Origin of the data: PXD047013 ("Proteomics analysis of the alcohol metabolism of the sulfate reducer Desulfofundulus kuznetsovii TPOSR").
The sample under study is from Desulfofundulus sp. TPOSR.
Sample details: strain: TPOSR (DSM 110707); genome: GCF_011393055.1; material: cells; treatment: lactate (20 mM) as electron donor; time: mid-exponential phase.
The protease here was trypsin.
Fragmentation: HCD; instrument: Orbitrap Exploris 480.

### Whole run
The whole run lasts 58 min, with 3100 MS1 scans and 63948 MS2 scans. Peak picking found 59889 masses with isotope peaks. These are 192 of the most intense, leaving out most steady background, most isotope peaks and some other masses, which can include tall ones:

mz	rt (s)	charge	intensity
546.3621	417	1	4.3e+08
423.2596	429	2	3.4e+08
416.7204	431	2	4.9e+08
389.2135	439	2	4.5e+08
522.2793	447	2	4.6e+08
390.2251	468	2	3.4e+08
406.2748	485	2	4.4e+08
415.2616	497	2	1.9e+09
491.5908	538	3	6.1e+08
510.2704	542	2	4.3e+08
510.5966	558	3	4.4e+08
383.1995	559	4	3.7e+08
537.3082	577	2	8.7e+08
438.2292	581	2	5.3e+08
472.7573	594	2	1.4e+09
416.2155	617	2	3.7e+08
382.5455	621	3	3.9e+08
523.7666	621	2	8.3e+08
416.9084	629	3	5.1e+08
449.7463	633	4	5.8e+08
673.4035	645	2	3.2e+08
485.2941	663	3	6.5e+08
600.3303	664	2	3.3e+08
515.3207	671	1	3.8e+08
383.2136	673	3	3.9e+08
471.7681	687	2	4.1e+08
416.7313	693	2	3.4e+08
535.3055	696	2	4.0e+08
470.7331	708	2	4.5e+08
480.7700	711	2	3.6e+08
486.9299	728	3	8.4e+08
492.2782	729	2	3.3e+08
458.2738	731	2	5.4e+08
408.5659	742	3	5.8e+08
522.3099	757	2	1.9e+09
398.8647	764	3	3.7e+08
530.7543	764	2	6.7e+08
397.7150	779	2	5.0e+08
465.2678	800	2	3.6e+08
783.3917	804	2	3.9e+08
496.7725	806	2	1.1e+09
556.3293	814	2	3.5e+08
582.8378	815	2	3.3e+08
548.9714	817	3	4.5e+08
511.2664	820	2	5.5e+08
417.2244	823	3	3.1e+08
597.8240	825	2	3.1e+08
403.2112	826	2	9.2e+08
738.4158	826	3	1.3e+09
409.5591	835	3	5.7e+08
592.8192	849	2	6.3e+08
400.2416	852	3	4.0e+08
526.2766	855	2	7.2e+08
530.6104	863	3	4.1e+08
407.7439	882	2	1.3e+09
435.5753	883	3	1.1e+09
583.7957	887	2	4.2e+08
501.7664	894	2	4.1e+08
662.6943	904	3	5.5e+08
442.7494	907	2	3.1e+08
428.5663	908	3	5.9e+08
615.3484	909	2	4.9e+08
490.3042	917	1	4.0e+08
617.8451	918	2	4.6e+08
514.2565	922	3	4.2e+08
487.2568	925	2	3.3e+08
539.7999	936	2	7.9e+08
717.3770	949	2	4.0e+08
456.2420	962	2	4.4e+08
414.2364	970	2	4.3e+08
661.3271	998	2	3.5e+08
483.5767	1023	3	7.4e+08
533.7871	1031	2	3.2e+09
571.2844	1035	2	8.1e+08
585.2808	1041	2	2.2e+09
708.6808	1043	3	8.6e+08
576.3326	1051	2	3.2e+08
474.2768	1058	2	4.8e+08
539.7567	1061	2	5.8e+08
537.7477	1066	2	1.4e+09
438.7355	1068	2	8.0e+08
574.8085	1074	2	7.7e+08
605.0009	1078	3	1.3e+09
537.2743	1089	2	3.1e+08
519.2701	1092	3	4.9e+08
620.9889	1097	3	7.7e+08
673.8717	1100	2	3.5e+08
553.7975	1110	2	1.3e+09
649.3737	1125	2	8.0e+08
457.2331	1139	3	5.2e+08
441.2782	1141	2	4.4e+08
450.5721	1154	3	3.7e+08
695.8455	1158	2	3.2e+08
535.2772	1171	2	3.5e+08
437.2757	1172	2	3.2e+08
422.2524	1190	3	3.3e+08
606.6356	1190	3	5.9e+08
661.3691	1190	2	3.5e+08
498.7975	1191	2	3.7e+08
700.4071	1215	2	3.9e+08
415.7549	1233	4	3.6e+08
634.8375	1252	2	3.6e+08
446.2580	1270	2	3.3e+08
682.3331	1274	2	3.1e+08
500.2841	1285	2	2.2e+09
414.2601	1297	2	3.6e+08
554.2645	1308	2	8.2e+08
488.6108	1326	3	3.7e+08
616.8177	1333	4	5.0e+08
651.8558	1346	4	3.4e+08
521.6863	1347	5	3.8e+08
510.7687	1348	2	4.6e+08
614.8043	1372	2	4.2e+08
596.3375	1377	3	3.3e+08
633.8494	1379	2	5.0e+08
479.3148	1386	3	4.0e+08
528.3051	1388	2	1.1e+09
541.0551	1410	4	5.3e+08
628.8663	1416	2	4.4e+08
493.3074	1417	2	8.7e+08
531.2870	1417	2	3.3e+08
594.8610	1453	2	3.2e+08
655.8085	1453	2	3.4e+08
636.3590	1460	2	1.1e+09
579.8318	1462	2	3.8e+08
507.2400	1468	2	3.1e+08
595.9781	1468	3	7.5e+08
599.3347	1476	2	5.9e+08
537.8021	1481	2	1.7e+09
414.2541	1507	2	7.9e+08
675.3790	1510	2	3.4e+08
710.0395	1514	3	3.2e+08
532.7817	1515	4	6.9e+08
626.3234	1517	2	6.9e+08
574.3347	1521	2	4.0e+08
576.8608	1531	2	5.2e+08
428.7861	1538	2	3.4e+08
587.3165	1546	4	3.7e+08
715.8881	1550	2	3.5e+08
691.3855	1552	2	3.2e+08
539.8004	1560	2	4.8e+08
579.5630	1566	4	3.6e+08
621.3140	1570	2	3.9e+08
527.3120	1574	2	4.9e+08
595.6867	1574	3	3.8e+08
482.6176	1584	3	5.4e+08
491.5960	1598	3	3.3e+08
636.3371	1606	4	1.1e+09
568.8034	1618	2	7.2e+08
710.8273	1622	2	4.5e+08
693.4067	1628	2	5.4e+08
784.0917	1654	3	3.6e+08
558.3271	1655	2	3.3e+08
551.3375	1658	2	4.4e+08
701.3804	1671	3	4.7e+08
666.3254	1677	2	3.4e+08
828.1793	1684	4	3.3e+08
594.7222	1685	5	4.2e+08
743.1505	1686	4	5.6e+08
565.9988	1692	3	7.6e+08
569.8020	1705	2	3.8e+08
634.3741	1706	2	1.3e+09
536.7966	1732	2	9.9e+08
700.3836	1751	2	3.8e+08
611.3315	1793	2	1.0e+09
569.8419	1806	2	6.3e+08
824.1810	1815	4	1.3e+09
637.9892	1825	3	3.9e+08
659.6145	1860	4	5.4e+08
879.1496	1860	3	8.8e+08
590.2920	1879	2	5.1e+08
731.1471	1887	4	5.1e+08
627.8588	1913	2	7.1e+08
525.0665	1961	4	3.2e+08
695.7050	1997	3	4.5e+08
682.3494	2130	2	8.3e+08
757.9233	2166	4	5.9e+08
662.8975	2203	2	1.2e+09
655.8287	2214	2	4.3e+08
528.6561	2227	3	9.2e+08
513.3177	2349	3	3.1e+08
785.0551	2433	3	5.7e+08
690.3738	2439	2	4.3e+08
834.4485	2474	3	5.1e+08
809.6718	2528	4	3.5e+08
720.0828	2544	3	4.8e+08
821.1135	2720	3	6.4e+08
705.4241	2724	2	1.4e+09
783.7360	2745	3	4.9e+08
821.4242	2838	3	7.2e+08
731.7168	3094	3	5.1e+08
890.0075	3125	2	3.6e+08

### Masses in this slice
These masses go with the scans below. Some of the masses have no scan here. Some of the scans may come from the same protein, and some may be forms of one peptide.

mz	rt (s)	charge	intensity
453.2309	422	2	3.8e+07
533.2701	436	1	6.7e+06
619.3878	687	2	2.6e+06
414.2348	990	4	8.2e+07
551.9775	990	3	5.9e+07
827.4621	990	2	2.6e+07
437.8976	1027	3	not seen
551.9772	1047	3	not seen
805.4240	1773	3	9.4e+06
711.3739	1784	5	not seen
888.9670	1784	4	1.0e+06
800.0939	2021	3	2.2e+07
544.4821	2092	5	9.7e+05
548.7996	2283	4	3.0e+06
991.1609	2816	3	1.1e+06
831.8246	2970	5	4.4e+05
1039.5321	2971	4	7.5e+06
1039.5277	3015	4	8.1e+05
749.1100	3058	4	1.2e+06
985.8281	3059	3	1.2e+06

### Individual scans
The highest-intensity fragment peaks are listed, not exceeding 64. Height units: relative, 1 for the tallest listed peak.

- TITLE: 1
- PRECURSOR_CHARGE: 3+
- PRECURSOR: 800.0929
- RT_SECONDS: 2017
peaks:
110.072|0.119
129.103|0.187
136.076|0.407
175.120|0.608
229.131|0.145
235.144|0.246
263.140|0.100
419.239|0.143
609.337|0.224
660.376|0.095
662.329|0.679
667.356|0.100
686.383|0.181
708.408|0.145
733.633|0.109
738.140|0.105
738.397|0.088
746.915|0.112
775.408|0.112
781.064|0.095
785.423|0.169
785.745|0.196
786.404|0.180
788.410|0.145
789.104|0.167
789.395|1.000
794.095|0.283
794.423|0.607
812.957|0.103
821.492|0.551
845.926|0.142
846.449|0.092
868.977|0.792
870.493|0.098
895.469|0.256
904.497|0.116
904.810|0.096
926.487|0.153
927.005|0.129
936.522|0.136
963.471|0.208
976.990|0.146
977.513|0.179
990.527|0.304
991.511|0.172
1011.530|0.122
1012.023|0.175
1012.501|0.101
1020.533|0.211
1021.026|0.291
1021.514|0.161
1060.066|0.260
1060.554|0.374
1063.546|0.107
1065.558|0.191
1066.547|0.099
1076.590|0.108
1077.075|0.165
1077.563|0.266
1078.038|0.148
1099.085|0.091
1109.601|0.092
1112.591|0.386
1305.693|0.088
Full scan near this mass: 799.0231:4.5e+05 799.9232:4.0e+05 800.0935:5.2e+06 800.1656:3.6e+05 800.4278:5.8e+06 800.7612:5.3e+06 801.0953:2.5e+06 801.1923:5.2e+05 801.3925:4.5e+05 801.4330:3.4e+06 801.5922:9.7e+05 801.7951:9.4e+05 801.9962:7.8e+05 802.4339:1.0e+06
Peak identities:
175.120 → y1 +R
609.337 → y5
708.408 → y6 +V
821.492 → y7 +L
936.522 → y8 +D
1065.558 → y9 +E
746.915 → y13^2+
868.977 → y15^2+ +LM
926.487 → y16^2+ +D
990.527 → y17^2+ +Q
263.140 → b2 +YV
419.239 → b3 +R
662.329 → b5 +QD
775.408 → b6 +L
963.471 → b8 +MG
667.356 → b11^2+ +ITR
789.395 → b13^2+ +ED
845.926 → b14^2+ +L
895.469 → b15^2+ +V
976.990 → b16^2+ +Y
1020.533 → b17^2+ +S
1077.075 → b18^2+ +I
1112.591 → b19^2+ +A
229.131 → y2-NH3
1305.693 → y11-NH3
738.397 → y13-NH3^2+
1060.066 → y18-NH3^2+
1109.601 → y19-NH3^2+
235.144 → a2
794.095 → precursor-H2O^3+
794.423 → precursor-NH3^3+
136.076 → Imm-Y
1021.026 → b17^2+ 13C
Top candidate: YVRQDLMGITREDLVYSIAR, near certain, 99%

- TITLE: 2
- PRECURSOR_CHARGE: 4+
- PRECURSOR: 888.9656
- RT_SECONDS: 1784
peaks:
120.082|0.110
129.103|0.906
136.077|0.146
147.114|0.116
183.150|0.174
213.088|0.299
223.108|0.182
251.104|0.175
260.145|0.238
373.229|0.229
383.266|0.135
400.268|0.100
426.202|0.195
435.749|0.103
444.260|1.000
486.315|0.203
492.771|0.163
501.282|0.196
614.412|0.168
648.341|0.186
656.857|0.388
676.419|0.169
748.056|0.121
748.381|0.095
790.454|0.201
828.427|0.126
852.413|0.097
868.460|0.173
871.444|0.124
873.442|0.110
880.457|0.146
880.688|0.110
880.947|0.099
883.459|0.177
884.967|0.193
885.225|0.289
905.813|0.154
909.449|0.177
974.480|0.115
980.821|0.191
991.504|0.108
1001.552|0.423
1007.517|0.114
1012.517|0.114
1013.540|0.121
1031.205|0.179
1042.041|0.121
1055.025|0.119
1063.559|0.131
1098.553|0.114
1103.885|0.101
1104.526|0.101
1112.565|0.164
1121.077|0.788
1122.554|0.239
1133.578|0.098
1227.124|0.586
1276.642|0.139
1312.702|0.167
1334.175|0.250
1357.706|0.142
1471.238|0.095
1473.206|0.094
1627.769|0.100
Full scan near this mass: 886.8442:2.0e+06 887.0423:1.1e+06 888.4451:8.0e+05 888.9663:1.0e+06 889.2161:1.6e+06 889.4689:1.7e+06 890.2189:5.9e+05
Peak identities:
147.114 → y1 +K
400.268 → y3 +RP
676.419 → y5 +YI
790.454 → y6 +N
444.260 → y7^2+ +P
1001.552 → y8 +N
501.282 → y8^2+
1312.702 → y11 +PDV
656.857 → y11^2+
1063.559 → b18^2+
1121.077 → b19^2+ +D
1227.124 → b21^2+ +PD
1276.642 → b22^2+ +V
1103.885 → b28^3+
129.103 → y1-H2O
492.771 → y8-NH3^2+
648.341 → y11-NH3^2+
435.749 → b7-H2O^2+
1112.565 → b19-NH3^2+
213.088 → internal-DP
426.202 → internal-PDVN
120.082 → Imm-F
136.077 → Imm-Y
Top candidate: ERILKPLDLFEQFKGATTDPDVNPNYIRPK + a potassium ion in place of a proton (+37.956 Da) (site open), toss-up, 40% / another sequence or form, toss-up, 60%

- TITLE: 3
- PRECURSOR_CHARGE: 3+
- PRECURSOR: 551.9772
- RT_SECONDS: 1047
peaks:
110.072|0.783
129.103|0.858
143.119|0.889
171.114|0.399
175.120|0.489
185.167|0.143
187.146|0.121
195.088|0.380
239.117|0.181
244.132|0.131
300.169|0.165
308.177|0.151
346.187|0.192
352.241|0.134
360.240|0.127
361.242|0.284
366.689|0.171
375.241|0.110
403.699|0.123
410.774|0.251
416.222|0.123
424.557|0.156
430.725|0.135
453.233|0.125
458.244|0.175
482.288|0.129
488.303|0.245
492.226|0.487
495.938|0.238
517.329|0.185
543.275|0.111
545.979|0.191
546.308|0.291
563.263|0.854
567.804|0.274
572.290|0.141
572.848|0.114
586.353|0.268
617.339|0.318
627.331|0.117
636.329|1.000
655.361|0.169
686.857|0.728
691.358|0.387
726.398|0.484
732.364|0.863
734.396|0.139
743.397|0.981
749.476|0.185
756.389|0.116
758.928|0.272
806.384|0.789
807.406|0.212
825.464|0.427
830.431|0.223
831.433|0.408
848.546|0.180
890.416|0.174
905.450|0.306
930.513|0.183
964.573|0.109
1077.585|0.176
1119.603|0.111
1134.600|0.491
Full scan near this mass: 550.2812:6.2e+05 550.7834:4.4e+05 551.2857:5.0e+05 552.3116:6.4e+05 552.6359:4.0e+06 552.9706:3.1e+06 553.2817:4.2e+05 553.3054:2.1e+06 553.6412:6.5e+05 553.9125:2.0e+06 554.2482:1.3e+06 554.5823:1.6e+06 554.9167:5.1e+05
Peak identities:
175.120 → y1 +R
492.226 → y4 +AMD
563.263 → y5 +A
691.358 → y6 +K
346.187 → y6^2+
806.384 → y7 +D
403.699 → y7^2+
905.450 → y8 +V
453.233 → y8^2+
1119.603 → y10 +TL
758.928 → y14^2+
195.088 → b2 +HG
308.177 → b3 +L
749.476 → b7
375.241 → b7^2+
848.546 → b8 +V
482.288 → b9^2+ +D
517.329 → b5-H2O
572.848 → b11-H2O^2+
545.979 → precursor-H2O^3+
546.308 → precursor-NH3^3+
110.072 → Imm-H
Top candidate: HGLKVTLVDKAAMDR, near certain, 99%
Apparently also in the isolation window: AVLTHGFVVDEQGRK, charge 3, m/z 552.64; its peaks: b2 171.114, y3 360.240, y5 617.339, b7 726.398, y6 732.364, b8 825.464, y7 831.433, y8 930.513, y10 1134.600

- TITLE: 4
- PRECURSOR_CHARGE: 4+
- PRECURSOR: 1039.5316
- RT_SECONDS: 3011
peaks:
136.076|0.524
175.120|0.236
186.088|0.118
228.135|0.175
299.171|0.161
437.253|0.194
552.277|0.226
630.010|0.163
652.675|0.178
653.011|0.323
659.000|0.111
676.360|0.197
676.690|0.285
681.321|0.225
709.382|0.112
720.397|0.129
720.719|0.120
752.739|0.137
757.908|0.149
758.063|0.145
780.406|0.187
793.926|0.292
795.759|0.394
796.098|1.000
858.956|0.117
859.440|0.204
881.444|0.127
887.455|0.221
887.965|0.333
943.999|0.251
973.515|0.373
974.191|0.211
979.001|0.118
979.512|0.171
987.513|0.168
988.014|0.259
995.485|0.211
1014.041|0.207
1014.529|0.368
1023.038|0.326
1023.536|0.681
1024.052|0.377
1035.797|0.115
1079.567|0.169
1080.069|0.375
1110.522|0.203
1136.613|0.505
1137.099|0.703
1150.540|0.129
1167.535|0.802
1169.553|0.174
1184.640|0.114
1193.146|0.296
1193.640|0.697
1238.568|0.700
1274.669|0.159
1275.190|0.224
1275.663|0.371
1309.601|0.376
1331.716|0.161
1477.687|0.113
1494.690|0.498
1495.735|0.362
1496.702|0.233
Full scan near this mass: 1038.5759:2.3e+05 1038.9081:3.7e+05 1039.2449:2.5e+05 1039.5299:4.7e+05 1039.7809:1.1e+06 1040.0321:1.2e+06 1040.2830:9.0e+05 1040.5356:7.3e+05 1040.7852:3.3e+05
Peak identities:
175.120 → y1 +R
437.253 → y3 +YV
552.277 → y4 +D
681.321 → y5 +E
780.406 → y6 +V
881.444 → y7 +T
995.485 → y8 +N
1110.522 → y9 +D
1167.535 → y10 +G
1238.568 → y11 +A
1309.601 → y12 +A
1494.690 → y14 +GQ
757.908 → b15^2+
858.956 → b17^2+ +AM
887.455 → b18^2+ +G
943.999 → b19^2+ +L
987.513 → b20^2+ +S
1023.038 → b21^2+ +A
1079.567 → b22^2+ +I
1136.613 → b23^2+ +N
758.063 → b23^3+
1193.146 → b24^2+ +L
795.759 → b24^3+
1274.669 → b25^2+ +Y
1477.687 → y14-NH3
979.001 → b20-NH3^2+
1014.041 → b21-H2O^2+
1014.529 → b21-NH3^2+
1184.640 → b24-NH3^2+
186.088 → internal-GQ
228.135 → internal-IN
299.171 → internal-AIN
136.076 → Imm-Y
796.098 → b24^3+ 13C
887.965 → b18^2+ 13C
988.014 → b20^2+ 13C
1023.536 → b21^2+ 13C
1080.069 → b22^2+ 13C
1193.640 → b24^2+ 13C
Top candidate: VTLVDKAAMDRSGAVAMGLSAINLYIGQAAGDNTVEDYVR, near certain, 99%

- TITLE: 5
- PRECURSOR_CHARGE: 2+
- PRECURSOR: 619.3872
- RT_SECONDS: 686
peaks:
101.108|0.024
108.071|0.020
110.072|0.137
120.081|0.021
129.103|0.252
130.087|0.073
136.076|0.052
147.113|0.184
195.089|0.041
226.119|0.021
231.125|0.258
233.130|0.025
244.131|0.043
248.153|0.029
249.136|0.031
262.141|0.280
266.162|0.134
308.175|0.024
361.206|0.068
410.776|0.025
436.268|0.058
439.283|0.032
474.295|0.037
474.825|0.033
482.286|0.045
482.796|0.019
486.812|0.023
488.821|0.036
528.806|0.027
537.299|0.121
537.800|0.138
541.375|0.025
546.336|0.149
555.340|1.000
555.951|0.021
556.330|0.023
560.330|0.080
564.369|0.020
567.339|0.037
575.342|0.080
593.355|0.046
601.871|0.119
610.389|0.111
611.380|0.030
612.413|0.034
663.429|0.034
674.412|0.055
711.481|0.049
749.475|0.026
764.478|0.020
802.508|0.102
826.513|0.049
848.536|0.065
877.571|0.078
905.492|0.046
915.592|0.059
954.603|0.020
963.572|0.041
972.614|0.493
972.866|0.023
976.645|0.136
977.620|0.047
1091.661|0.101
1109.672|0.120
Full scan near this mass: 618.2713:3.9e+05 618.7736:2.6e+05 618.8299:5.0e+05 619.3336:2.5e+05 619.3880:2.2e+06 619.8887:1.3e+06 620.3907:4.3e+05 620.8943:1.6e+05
Peak identities:
147.113 → y1 +K
262.141 → y2 +D
361.206 → y3 +V
474.295 → y4 +L
575.342 → y5 +T
674.412 → y6 +V
802.508 → y7 +K
915.592 → y8 +L
972.614 → y9 +G
486.812 → y9^2+
1109.672 → y10 +H
555.340 → y10^2+
266.162 → b2 +KH
436.268 → b4 +GL
564.369 → b5 +K
663.429 → b6 +V
764.478 → b7 +T
877.571 → b8 +L
439.283 → b8^2+
488.821 → b9^2+ +V
1091.661 → b10 +D
546.336 → b10^2+
129.103 → y1-H2O
130.087 → y1-NH3
244.131 → y2-H2O
954.603 → y9-H2O
248.153 → b2-H2O
249.136 → b2-NH3
101.108 → a1
195.089 → internal-HG
308.175 → internal-HGL
110.072 → Imm-H
Top candidate: KHGLKVTLVDK, near certain, 99%

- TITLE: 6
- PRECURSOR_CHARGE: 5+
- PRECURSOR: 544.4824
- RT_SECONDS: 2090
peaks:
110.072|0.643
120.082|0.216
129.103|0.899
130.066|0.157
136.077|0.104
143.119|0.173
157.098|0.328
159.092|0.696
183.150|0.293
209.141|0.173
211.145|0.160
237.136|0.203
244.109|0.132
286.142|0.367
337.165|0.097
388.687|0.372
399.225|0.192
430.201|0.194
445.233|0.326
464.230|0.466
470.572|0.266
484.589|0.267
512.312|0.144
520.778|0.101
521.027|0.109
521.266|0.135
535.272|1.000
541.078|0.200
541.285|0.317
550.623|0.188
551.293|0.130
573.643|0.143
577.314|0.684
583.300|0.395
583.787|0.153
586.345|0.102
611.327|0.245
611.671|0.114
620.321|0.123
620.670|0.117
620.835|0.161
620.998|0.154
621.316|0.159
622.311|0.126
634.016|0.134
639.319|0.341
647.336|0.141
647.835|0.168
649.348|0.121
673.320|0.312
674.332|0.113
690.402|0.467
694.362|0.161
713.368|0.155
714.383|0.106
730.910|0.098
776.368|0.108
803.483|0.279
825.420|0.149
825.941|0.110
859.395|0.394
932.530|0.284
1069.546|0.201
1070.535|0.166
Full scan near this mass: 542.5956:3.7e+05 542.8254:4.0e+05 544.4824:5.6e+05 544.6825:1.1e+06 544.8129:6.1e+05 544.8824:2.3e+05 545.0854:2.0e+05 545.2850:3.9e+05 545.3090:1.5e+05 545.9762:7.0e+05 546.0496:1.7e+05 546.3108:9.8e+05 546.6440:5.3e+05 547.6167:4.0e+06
Peak identities:
430.201 → y4
673.320 → y6 +KD
337.165 → y6^2+
859.395 → y7 +W
1069.546 → y9 +PI
535.272 → y9^2+
620.321 → y11^2+ +GL
713.368 → y12^2+ +W
237.136 → b2 +HV
639.319 → b6
776.368 → b7 +H
388.687 → b7^2+
445.233 → b8^2+ +L
647.336 → b11^2+ +FEK
825.420 → b14^2+ +WGL
550.623 → b14^3+
620.670 → b16^3+ +PI
129.103 → y1-H2O
583.300 → y10-NH3^2+
611.327 → y11-H2O^2+
209.141 → a2
541.078 → precursor-NH3^5+
183.150 → internal-LP-CO
211.145 → internal-LP
244.109 → internal-WG
110.072 → Imm-H
120.082 → Imm-F
159.092 → Imm-W
647.835 → b11^2+ 13C
Top candidate: HVDSTVHLFEKWGLPIWKDEN[Ammonia-loss]GK, long shot, 35% / another sequence or form, likely, 65%

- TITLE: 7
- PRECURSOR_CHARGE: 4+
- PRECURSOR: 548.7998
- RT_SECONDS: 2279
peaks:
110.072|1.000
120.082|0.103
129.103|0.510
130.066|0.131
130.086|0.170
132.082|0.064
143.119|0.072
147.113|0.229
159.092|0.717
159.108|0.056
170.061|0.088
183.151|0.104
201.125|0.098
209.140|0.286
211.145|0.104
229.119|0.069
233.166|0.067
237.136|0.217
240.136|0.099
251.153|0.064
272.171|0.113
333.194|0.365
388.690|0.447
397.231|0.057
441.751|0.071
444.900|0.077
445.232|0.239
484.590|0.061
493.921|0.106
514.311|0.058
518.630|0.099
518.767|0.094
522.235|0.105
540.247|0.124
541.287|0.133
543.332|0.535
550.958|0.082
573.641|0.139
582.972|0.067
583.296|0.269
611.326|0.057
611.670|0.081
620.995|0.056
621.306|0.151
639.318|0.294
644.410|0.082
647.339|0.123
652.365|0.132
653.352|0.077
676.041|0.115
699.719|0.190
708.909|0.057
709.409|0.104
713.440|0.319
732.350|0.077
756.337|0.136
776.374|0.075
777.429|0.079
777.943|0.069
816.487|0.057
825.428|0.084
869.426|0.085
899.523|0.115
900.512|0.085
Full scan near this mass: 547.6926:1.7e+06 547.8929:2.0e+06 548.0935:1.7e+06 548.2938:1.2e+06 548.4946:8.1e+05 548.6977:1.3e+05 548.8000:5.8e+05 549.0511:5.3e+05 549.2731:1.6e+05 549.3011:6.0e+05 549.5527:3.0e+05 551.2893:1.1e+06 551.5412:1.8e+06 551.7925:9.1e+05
Peak identities:
147.113 → y1 +K
333.194 → y2 +W
543.332 → y4 +PI
272.171 → y4^2+
713.440 → y6 +GL
899.523 → y7 +W
514.311 → y8^2+ +K
652.365 → y10^2+ +FE
708.909 → y11^2+ +L
777.429 → y12^2+ +H
518.630 → y12^3+
237.136 → b2 +HV
540.247 → b5 +DST
639.318 → b6 +V
776.374 → b7 +H
388.690 → b7^2+
445.232 → b8^2+ +L
518.767 → b9^2+ +F
583.296 → b10^2+ +E
647.339 → b11^2+ +K
493.921 → b12^3+ +W
825.428 → b14^2+ +GL
582.972 → b15^3+ +P
129.103 → y1-H2O
130.086 → y1-NH3
441.751 → y7-NH3^2+
522.235 → b5-H2O
621.306 → b6-H2O
209.140 → a2
183.151 → internal-LP-CO
201.125 → internal-TV
211.145 → internal-LP
251.153 → internal-HL
110.072 → Imm-H
120.082 → Imm-F
159.092 → Imm-W
Top candidate: HVDSTVHLFEKWGLPIWK, near certain, 99%

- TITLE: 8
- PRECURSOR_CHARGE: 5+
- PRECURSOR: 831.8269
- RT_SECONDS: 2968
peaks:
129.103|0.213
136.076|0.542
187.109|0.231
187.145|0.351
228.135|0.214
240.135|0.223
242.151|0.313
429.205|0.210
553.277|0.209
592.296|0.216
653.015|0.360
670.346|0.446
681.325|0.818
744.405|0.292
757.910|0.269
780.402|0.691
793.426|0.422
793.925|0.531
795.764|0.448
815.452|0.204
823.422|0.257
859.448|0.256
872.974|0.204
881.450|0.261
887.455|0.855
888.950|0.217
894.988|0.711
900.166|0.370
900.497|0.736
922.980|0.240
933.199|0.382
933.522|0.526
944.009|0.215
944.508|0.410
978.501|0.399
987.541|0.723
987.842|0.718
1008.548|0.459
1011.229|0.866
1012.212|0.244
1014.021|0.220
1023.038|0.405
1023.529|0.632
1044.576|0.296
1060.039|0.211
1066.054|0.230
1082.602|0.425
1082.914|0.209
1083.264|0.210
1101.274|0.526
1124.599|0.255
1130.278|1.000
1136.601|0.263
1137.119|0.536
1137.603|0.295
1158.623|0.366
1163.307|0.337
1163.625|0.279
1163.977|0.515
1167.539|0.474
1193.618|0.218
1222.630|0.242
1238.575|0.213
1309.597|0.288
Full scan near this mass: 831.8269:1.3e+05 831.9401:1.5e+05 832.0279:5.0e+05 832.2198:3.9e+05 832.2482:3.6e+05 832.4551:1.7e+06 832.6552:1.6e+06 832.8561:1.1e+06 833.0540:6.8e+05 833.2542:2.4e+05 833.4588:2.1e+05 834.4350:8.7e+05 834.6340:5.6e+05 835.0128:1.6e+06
The same neutral mass as scan 4, at another charge. Recurring here: scan 4's b23^2+, b24^3+, y5, y6, y7, y10, y11 and y12.
Peak identities:
681.325 → y5
780.402 → y6 +V
881.450 → y7 +T
1167.539 → y10 +GDN
1238.575 → y11 +A
1309.597 → y12 +A
757.910 → b15^2+
793.426 → b16^2+ +A
887.455 → b18^2+ +MG
944.009 → b19^2+ +L
1023.038 → b21^2+ +SA
1136.601 → b23^2+ +IN
795.764 → b24^3+ +L
978.501 → b20-H2O^2+
1014.021 → b21-H2O^2+
228.135 → internal-GAV
242.151 → internal-AVA
136.076 → Imm-Y
793.925 → b16^2+ 13C
944.508 → b19^2+ 13C
Top candidate: VTLVDKAAMDRSGAVAMGLSAINLYIGQAAGDNTVEDYVR, very likely, 90%

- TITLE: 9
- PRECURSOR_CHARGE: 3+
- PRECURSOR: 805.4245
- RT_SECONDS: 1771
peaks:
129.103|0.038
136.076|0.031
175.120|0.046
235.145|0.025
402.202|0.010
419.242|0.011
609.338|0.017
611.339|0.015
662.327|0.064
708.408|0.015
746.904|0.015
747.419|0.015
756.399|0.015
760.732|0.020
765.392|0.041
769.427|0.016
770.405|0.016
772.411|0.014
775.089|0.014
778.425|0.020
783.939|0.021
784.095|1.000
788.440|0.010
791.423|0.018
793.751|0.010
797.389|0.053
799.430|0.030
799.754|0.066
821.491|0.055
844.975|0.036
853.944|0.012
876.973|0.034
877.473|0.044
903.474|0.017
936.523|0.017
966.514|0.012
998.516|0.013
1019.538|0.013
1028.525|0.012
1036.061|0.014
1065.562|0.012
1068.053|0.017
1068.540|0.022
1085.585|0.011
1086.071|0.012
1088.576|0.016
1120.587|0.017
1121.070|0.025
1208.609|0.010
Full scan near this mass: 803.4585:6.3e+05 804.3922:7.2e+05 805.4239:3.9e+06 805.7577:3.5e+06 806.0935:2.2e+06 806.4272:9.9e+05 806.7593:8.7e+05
Against scan 1, the neutral mass is about 15.99 Da heavier. The peaks in common include that scan's b5, y1, y5, y6, y7, y8, y9 and y13^2+. Moved by the same mass, divided by the ion's charge: scan 1's b13^2+ to 797.389, b15^2+ to 903.474, b17^2+ to 1028.525, b19^2+ to 1120.587, y15^2+ to 876.973.
Peak identities:
175.120 → y1 +R
609.338 → y5
708.408 → y6 +V
821.491 → y7 +L
936.523 → y8 +D
1065.562 → y9 +E
611.339 → y10^2+ +R
746.904 → y13^2+ +GIT
876.973 → y15^2+ +LM[Oxidation]
998.516 → y17^2+ +QD
419.242 → b3 +YVR
662.327 → b5 +QD
797.389 → b13^2+
853.944 → b14^2+ +L
903.474 → b15^2+ +V
1028.525 → b17^2+ +YS
1120.587 → b19^2+ +IA
844.975 → y15-CH4SO^2+
966.514 → y17-CH4SO^2+
1068.053 → y18-NH3^2+
235.145 → a2
784.095 → precursor-CH4SO^3+
799.430 → precursor-H2O^3+
799.754 → precursor-NH3^3+
136.076 → Imm-Y
877.473 → y15^2+ 13C
Top candidate: YVRQDLM[Oxidation]GITREDLVYSIAR, near certain, 99%

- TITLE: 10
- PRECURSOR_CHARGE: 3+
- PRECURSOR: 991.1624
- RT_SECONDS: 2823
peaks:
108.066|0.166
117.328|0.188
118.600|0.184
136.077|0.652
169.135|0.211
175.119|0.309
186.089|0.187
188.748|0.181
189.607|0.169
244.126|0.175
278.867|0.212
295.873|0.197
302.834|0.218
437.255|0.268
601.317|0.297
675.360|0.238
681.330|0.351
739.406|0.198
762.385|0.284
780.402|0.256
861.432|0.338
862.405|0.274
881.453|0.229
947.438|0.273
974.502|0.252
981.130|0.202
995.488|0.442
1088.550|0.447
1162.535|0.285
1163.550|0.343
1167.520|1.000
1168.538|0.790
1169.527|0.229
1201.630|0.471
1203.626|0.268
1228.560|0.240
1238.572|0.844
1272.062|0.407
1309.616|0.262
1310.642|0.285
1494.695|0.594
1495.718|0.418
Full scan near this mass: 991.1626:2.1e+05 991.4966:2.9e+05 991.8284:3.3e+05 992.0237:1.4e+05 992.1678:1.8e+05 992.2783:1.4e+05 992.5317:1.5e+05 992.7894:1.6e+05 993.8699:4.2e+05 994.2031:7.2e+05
Relative to scan 4, this peptide measures about 1183.63 Da lighter. The peaks in common include that scan's y5, y6, y7, y8, y10, y11, y12 and y14.
Peak identities:
175.119 → y1 +R
437.255 → y3 +YV
681.330 → y5 +ED
780.402 → y6 +V
881.453 → y7 +T
995.488 → y8 +N
1167.520 → y10 +GD
1238.572 → y11 +A
1309.616 → y12 +A
1494.695 → y14 +GQ
861.432 → b10
974.502 → b11 +I
1088.550 → b12 +N
1201.630 → b13 +L
762.385 → y6-H2O
186.089 → internal-GQ
136.077 → Imm-Y
Top candidate: SGAVAM[Oxidation]GLSAINLYIGQAAGDNTVEDYVR, very likely, 90%

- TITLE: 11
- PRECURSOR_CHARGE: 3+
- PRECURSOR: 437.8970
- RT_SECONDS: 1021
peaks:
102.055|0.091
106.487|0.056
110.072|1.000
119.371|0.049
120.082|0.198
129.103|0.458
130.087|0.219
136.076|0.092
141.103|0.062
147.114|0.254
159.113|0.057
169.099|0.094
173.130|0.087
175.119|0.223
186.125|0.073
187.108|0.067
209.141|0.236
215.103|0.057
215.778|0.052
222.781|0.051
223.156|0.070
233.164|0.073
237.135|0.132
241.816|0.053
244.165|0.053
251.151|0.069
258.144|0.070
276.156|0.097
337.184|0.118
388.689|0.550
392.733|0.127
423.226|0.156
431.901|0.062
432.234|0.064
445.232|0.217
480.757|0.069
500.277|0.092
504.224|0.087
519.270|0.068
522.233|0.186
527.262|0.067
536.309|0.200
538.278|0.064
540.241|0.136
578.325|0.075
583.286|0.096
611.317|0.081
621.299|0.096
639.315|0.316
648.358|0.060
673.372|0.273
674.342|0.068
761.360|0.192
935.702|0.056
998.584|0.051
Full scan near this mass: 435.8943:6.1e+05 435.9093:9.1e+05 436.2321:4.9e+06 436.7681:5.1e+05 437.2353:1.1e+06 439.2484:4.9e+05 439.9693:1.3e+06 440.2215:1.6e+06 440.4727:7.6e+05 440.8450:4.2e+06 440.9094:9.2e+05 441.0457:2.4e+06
Against scan 7, the neutral mass is about 880.50 Da lighter. Recurring here: scan 7's b2, b5, b6, b7^2+, b8^2+, b10^2+ and y1. Shifted by that mass, divided by the ion's charge: that scan's y12^2+ to 337.184 (y5^2+ here).
Peak identities:
147.114 → y1 +K
276.156 → y2 +E
423.226 → y3 +F
536.309 → y4 +L
673.372 → y5 +H
337.184 → y5^2+
480.757 → y8^2+ +STV
538.278 → y9^2+ +D
237.135 → b2 +HV
540.241 → b5 +DST
639.315 → b6 +V
388.689 → b7^2+ +H
445.232 → b8^2+ +L
583.286 → b10^2+ +FE
129.103 → y1-H2O
130.087 → y1-NH3
258.144 → y2-H2O
522.233 → b5-H2O
621.299 → b6-H2O
209.141 → a2
611.317 → a6
187.108 → internal-VD-CO
215.103 → internal-VD
223.156 → internal-HL-CO
251.151 → internal-HL
527.262 → internal-HLFE
102.055 → Imm-E
110.072 → Imm-H
120.082 → Imm-F
Top candidate: HVDSTVHLFEK, near certain, 99%

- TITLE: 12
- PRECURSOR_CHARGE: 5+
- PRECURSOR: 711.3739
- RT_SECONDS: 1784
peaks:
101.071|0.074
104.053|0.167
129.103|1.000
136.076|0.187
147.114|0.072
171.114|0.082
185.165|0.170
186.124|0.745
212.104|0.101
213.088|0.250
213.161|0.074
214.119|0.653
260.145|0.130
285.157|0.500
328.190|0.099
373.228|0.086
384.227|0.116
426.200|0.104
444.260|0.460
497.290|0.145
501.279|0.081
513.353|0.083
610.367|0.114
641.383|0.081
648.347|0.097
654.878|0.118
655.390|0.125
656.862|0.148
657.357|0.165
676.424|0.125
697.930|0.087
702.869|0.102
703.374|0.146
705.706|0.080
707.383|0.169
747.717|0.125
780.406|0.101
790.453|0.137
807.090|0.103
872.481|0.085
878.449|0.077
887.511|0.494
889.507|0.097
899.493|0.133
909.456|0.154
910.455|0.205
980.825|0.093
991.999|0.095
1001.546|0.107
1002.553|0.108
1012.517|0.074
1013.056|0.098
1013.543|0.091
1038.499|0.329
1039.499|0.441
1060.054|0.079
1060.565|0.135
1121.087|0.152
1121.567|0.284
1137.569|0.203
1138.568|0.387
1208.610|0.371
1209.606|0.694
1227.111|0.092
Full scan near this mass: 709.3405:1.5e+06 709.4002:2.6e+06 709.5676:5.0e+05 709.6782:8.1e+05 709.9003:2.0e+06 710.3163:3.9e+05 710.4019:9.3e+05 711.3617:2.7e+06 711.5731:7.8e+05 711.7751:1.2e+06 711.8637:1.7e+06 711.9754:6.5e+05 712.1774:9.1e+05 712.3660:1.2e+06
Peak identities:
147.114 → y1 +K
513.353 → y4 +IRP
676.424 → y5 +Y
790.453 → y6 +N
887.511 → y7 +P
444.260 → y7^2+
1001.546 → y8 +N
501.279 → y8^2+
656.862 → y11^2+ +PDV
1121.087 → b19^2+
747.717 → b19^3+
1227.111 → b21^2+ +PD
129.103 → y1-H2O
648.347 → y11-NH3^2+
101.071 → Imm-Q
136.076 → Imm-Y
1002.553 → y8 13C
Top candidate: ERILKPLDLFEQFKGATTDPDVNPNYIRPK with a potassium ion in place of a proton (+37.956 Da) (unlocalised), toss-up, 40% / another sequence or form, toss-up, 60%

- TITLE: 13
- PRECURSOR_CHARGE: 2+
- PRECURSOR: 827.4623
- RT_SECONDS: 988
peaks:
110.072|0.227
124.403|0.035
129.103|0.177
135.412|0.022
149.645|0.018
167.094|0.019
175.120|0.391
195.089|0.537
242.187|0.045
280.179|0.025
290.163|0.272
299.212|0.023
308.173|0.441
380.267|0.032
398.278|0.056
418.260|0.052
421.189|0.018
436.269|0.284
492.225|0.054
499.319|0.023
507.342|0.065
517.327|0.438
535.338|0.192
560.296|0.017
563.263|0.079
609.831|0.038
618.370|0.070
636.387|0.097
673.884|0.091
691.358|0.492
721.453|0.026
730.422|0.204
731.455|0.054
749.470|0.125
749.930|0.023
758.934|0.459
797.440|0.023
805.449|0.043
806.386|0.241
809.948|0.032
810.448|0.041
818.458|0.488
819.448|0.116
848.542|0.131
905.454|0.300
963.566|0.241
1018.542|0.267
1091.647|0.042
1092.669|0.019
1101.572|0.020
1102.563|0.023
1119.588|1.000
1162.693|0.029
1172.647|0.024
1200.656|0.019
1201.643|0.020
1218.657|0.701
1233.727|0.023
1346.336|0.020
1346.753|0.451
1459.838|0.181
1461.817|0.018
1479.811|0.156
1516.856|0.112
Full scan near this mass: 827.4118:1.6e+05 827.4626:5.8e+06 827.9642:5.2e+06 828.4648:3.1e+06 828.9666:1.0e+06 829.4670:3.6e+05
Same neutral mass as scan 3, in a different charge state. Shared peaks include scan 3's y1, y4, y5, y6, y7, y8, y10 and y14^2+.
Peak identities:
175.120 → y1 +R
421.189 → y3 +MD
492.225 → y4 +A
563.263 → y5 +A
691.358 → y6 +K
806.386 → y7 +D
905.454 → y8 +V
1018.542 → y9 +L
1119.588 → y10 +T
560.296 → y10^2+
1218.657 → y11 +V
609.831 → y11^2+
1346.753 → y12 +K
673.884 → y12^2+
1459.838 → y13 +L
730.422 → y13^2+
1516.856 → y14 +G
758.934 → y14^2+
195.089 → b2 +HG
308.173 → b3 +L
436.269 → b4 +K
535.338 → b5 +V
636.387 → b6 +T
749.470 → b7 +L
848.542 → b8 +V
963.566 → b9 +D
1162.693 → b11 +KA
1233.727 → b12 +A
1479.811 → b14 +MD
1101.572 → y10-H2O
1102.563 → y10-NH3
1200.656 → y11-H2O
749.930 → y14-H2O^2+
290.163 → b3-H2O
418.260 → b4-H2O
517.327 → b5-H2O
618.370 → b6-H2O
731.455 → b7-H2O
167.094 → a2
280.179 → a3
507.342 → a5
818.458 → precursor-H2O^2+
242.187 → internal-LK
398.278 → internal-GLKV
110.072 → Imm-H
Top candidate: HGLKVTLVDKAAMDR, near certain, 99%

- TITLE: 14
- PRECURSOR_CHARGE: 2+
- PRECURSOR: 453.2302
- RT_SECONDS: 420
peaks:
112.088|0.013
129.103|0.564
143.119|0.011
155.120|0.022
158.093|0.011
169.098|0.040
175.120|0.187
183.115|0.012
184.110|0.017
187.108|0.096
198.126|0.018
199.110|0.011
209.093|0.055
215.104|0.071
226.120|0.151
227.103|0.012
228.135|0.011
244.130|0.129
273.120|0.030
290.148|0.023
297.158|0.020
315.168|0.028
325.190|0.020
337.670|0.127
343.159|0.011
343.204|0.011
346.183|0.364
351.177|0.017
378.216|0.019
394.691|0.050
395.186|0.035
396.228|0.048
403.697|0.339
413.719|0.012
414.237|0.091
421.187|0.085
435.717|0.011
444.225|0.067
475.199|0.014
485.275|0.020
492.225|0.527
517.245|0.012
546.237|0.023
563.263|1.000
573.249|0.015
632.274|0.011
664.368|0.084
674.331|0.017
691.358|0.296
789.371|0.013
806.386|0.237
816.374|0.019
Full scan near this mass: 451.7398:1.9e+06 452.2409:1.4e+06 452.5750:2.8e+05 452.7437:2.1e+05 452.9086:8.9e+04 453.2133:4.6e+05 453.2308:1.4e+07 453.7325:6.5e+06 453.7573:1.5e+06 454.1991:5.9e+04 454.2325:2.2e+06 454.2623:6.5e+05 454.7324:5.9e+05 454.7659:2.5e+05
Against scan 3, the neutral mass is about 748.46 Da lighter. Shared peaks include scan 3's y1, y4, y5, y6, y6^2+, y7 and y7^2+.
Peak identities:
175.120 → y1 +R
290.148 → y2 +D
421.187 → y3 +M
492.225 → y4 +A
563.263 → y5 +A
691.358 → y6 +K
346.183 → y6^2+
806.386 → y7 +D
403.697 → y7^2+
215.104 → b2 +VD
414.237 → b4 +KA
485.275 → b5 +A
158.093 → y1-NH3
273.120 → y2-NH3
475.199 → y4-NH3
546.237 → y5-NH3
674.331 → y6-NH3
337.670 → y6-NH3^2+
394.691 → y7-H2O^2+
395.186 → y7-NH3^2+
325.190 → b3-H2O
396.228 → b4-H2O
199.110 → b4-NH3^2+
187.108 → a2
444.225 → precursor-H2O^2+
244.130 → internal-DK
315.168 → internal-DKA
112.088 → Imm-R-NH3
Top candidate: VDKAAMDR, near certain, 99%

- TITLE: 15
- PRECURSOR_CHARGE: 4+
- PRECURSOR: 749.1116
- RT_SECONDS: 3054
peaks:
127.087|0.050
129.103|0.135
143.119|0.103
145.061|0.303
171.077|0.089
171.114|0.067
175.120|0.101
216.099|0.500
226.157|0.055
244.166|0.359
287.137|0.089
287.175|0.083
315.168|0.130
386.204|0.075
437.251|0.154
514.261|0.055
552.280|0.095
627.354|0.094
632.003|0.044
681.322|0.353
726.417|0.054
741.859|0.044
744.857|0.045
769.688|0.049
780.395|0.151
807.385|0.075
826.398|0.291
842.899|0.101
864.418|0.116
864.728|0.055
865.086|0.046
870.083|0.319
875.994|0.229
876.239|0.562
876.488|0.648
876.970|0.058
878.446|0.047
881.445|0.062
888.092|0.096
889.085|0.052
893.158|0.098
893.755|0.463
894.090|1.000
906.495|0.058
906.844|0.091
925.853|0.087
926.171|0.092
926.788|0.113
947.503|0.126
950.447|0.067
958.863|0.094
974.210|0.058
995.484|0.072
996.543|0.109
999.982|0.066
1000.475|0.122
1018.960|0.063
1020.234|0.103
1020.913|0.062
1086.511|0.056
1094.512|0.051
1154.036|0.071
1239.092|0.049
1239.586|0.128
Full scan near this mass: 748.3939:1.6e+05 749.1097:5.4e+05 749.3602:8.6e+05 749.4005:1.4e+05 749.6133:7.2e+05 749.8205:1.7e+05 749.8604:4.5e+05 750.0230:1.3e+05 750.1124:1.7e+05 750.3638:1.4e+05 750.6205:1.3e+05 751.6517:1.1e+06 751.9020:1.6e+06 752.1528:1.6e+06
Peak identities:
175.120 → y1 +R
437.251 → y3 +YV
552.280 → y4 +D
681.322 → y5 +E
780.395 → y6 +V
881.445 → y7 +T
995.484 → y8 +N
1154.036 → y21^2+
1239.092 → y23^2+ +GL
145.061 → b2 +SG
216.099 → b3 +A
315.168 → b4 +V
386.204 → b5 +A
864.418 → y7-NH3
287.175 → a4
744.857 → precursor-NH3^4+
1239.586 → y23^2+ 13C
Top candidate: SGAVAMGLSAINLYIGQAAGDNTVEDYVR with a potassium ion in place of a proton (+37.956 Da); the site is not settled, toss-up, 40% / another sequence or form, toss-up, 60%

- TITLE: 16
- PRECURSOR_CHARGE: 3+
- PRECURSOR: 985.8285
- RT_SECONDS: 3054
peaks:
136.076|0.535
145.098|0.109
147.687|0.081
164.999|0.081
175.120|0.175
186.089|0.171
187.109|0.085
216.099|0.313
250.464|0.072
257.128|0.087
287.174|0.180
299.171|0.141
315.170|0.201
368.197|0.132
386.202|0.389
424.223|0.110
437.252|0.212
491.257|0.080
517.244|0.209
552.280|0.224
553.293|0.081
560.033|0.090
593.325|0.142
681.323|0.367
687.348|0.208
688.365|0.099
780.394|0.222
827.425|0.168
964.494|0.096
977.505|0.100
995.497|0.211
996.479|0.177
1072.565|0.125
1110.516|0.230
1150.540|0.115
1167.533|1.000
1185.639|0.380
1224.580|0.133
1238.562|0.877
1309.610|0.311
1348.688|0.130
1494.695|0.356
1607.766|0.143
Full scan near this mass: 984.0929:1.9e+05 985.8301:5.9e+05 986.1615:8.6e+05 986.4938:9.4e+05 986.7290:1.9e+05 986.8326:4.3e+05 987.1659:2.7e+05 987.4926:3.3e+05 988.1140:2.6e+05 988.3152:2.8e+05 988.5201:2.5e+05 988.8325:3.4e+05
Against scan 10, this peptide measures about 16.00 Da lighter. The peaks in common include that scan's y3, y5, y6, y8, y10, y11, y12 and y14. Shifted by that mass: that scan's b12 to 1072.565, b13 to 1185.639.
Peak identities:
175.120 → y1 +R
437.252 → y3 +YV
552.280 → y4 +D
681.323 → y5 +E
780.394 → y6 +V
995.497 → y8 +NT
1110.516 → y9 +D
1167.533 → y10 +G
1238.562 → y11 +A
1309.610 → y12 +A
1494.695 → y14 +GQ
1607.766 → y15 +I
216.099 → b3 +SGA
315.170 → b4 +V
386.202 → b5 +A
517.244 → b6 +M
687.348 → b8 +GL
1072.565 → b12
1185.639 → b13 +L
1348.688 → b14 +Y
368.197 → b5-H2O
827.425 → b10-H2O
287.174 → a4
186.089 → internal-GQ
257.128 → internal-GQA
299.171 → internal-AIN
136.076 → Imm-Y
Top candidate: SGAVAMGLSAINLYIGQAAGDNTVEDYVR, near certain, 99%

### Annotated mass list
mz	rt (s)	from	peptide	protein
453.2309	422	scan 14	VDKAAMDR	Adenylylsulfate reductase subunit A (A0A1M6L506)
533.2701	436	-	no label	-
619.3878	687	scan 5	KHGLKVTLVDK	Adenylylsulfate reductase subunit A (A0A1M6L506)
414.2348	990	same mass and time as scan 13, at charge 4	HGLKVTLVDKAAMDR	Adenylylsulfate reductase subunit A (A0A1M6L506)
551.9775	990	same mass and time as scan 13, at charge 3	HGLKVTLVDKAAMDR	Adenylylsulfate reductase subunit A (A0A1M6L506)
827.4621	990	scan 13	HGLKVTLVDKAAMDR	Adenylylsulfate reductase subunit A (A0A1M6L506)
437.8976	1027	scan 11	HVDSTVHLFEK	Adenylylsulfate reductase subunit A (A0A1M6L506)
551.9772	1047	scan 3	HGLKVTLVDKAAMDR	Adenylylsulfate reductase subunit A (A0A1M6L506)
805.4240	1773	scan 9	YVRQDLM[Oxidation]GITREDLVYSIAR	Adenylylsulfate reductase subunit A (A0A1M6L506)
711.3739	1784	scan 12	ERILKPLDLFEQFKGATTDPDVNPNYIRPK with a potassium ion in place of a proton (+37.956 Da) (unlocalised) (only a guess)	a variant or close relative of Adenylylsulfate reductase subunit A (A0A1M6L506), if the peptide is right
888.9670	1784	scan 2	ERILKPLDLFEQFKGATTDPDVNPNYIRPK plus a potassium ion in place of a proton (+37.956 Da), site not determined (only a guess)	a variant or close relative of Adenylylsulfate reductase subunit A (A0A1M6L506), if the peptide is right
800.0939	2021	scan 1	YVRQDLMGITREDLVYSIAR	Adenylylsulfate reductase subunit A (A0A1M6L506)
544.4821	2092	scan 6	HVDSTVHLFEKWGLPIWKDEN[Ammonia-loss]GK (only a guess)	Adenylylsulfate reductase subunit A (A0A1M6L506), if the peptide is right
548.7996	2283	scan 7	HVDSTVHLFEKWGLPIWK	Adenylylsulfate reductase subunit A (A0A1M6L506)
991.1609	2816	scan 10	SGAVAM[Oxidation]GLSAINLYIGQAAGDNTVEDYVR	Adenylylsulfate reductase subunit A (A0A1M6L506)
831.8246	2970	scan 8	VTLVDKAAMDRSGAVAMGLSAINLYIGQAAGDNTVEDYVR	Adenylylsulfate reductase subunit A (A0A1M6L506)
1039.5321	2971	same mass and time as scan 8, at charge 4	VTLVDKAAMDRSGAVAMGLSAINLYIGQAAGDNTVEDYVR	Adenylylsulfate reductase subunit A (A0A1M6L506)
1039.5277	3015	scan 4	VTLVDKAAMDRSGAVAMGLSAINLYIGQAAGDNTVEDYVR	Adenylylsulfate reductase subunit A (A0A1M6L506)
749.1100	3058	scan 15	SGAVAMGLSAINLYIGQAAGDNTVEDYVR plus a potassium ion in place of a proton (+37.956 Da), site not determined (only a guess)	Adenylylsulfate reductase subunit A (A0A1M6L506), if the peptide is right
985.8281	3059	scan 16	SGAVAMGLSAINLYIGQAAGDNTVEDYVR	Adenylylsulfate reductase subunit A (A0A1M6L506)

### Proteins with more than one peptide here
- Scans 1, 3, 4, 5, 7, 8, 9, 10, 11, 13, 14 and 16: 8 peptides of Adenylylsulfate reductase subunit A (SAMN02745219_03058, A0A1M6L506, Desulfofundulus thermosubterraneus). These scans cover residues 35-117 of its 627 residues. Scans 2, 6, 12 and 15 may belong here too.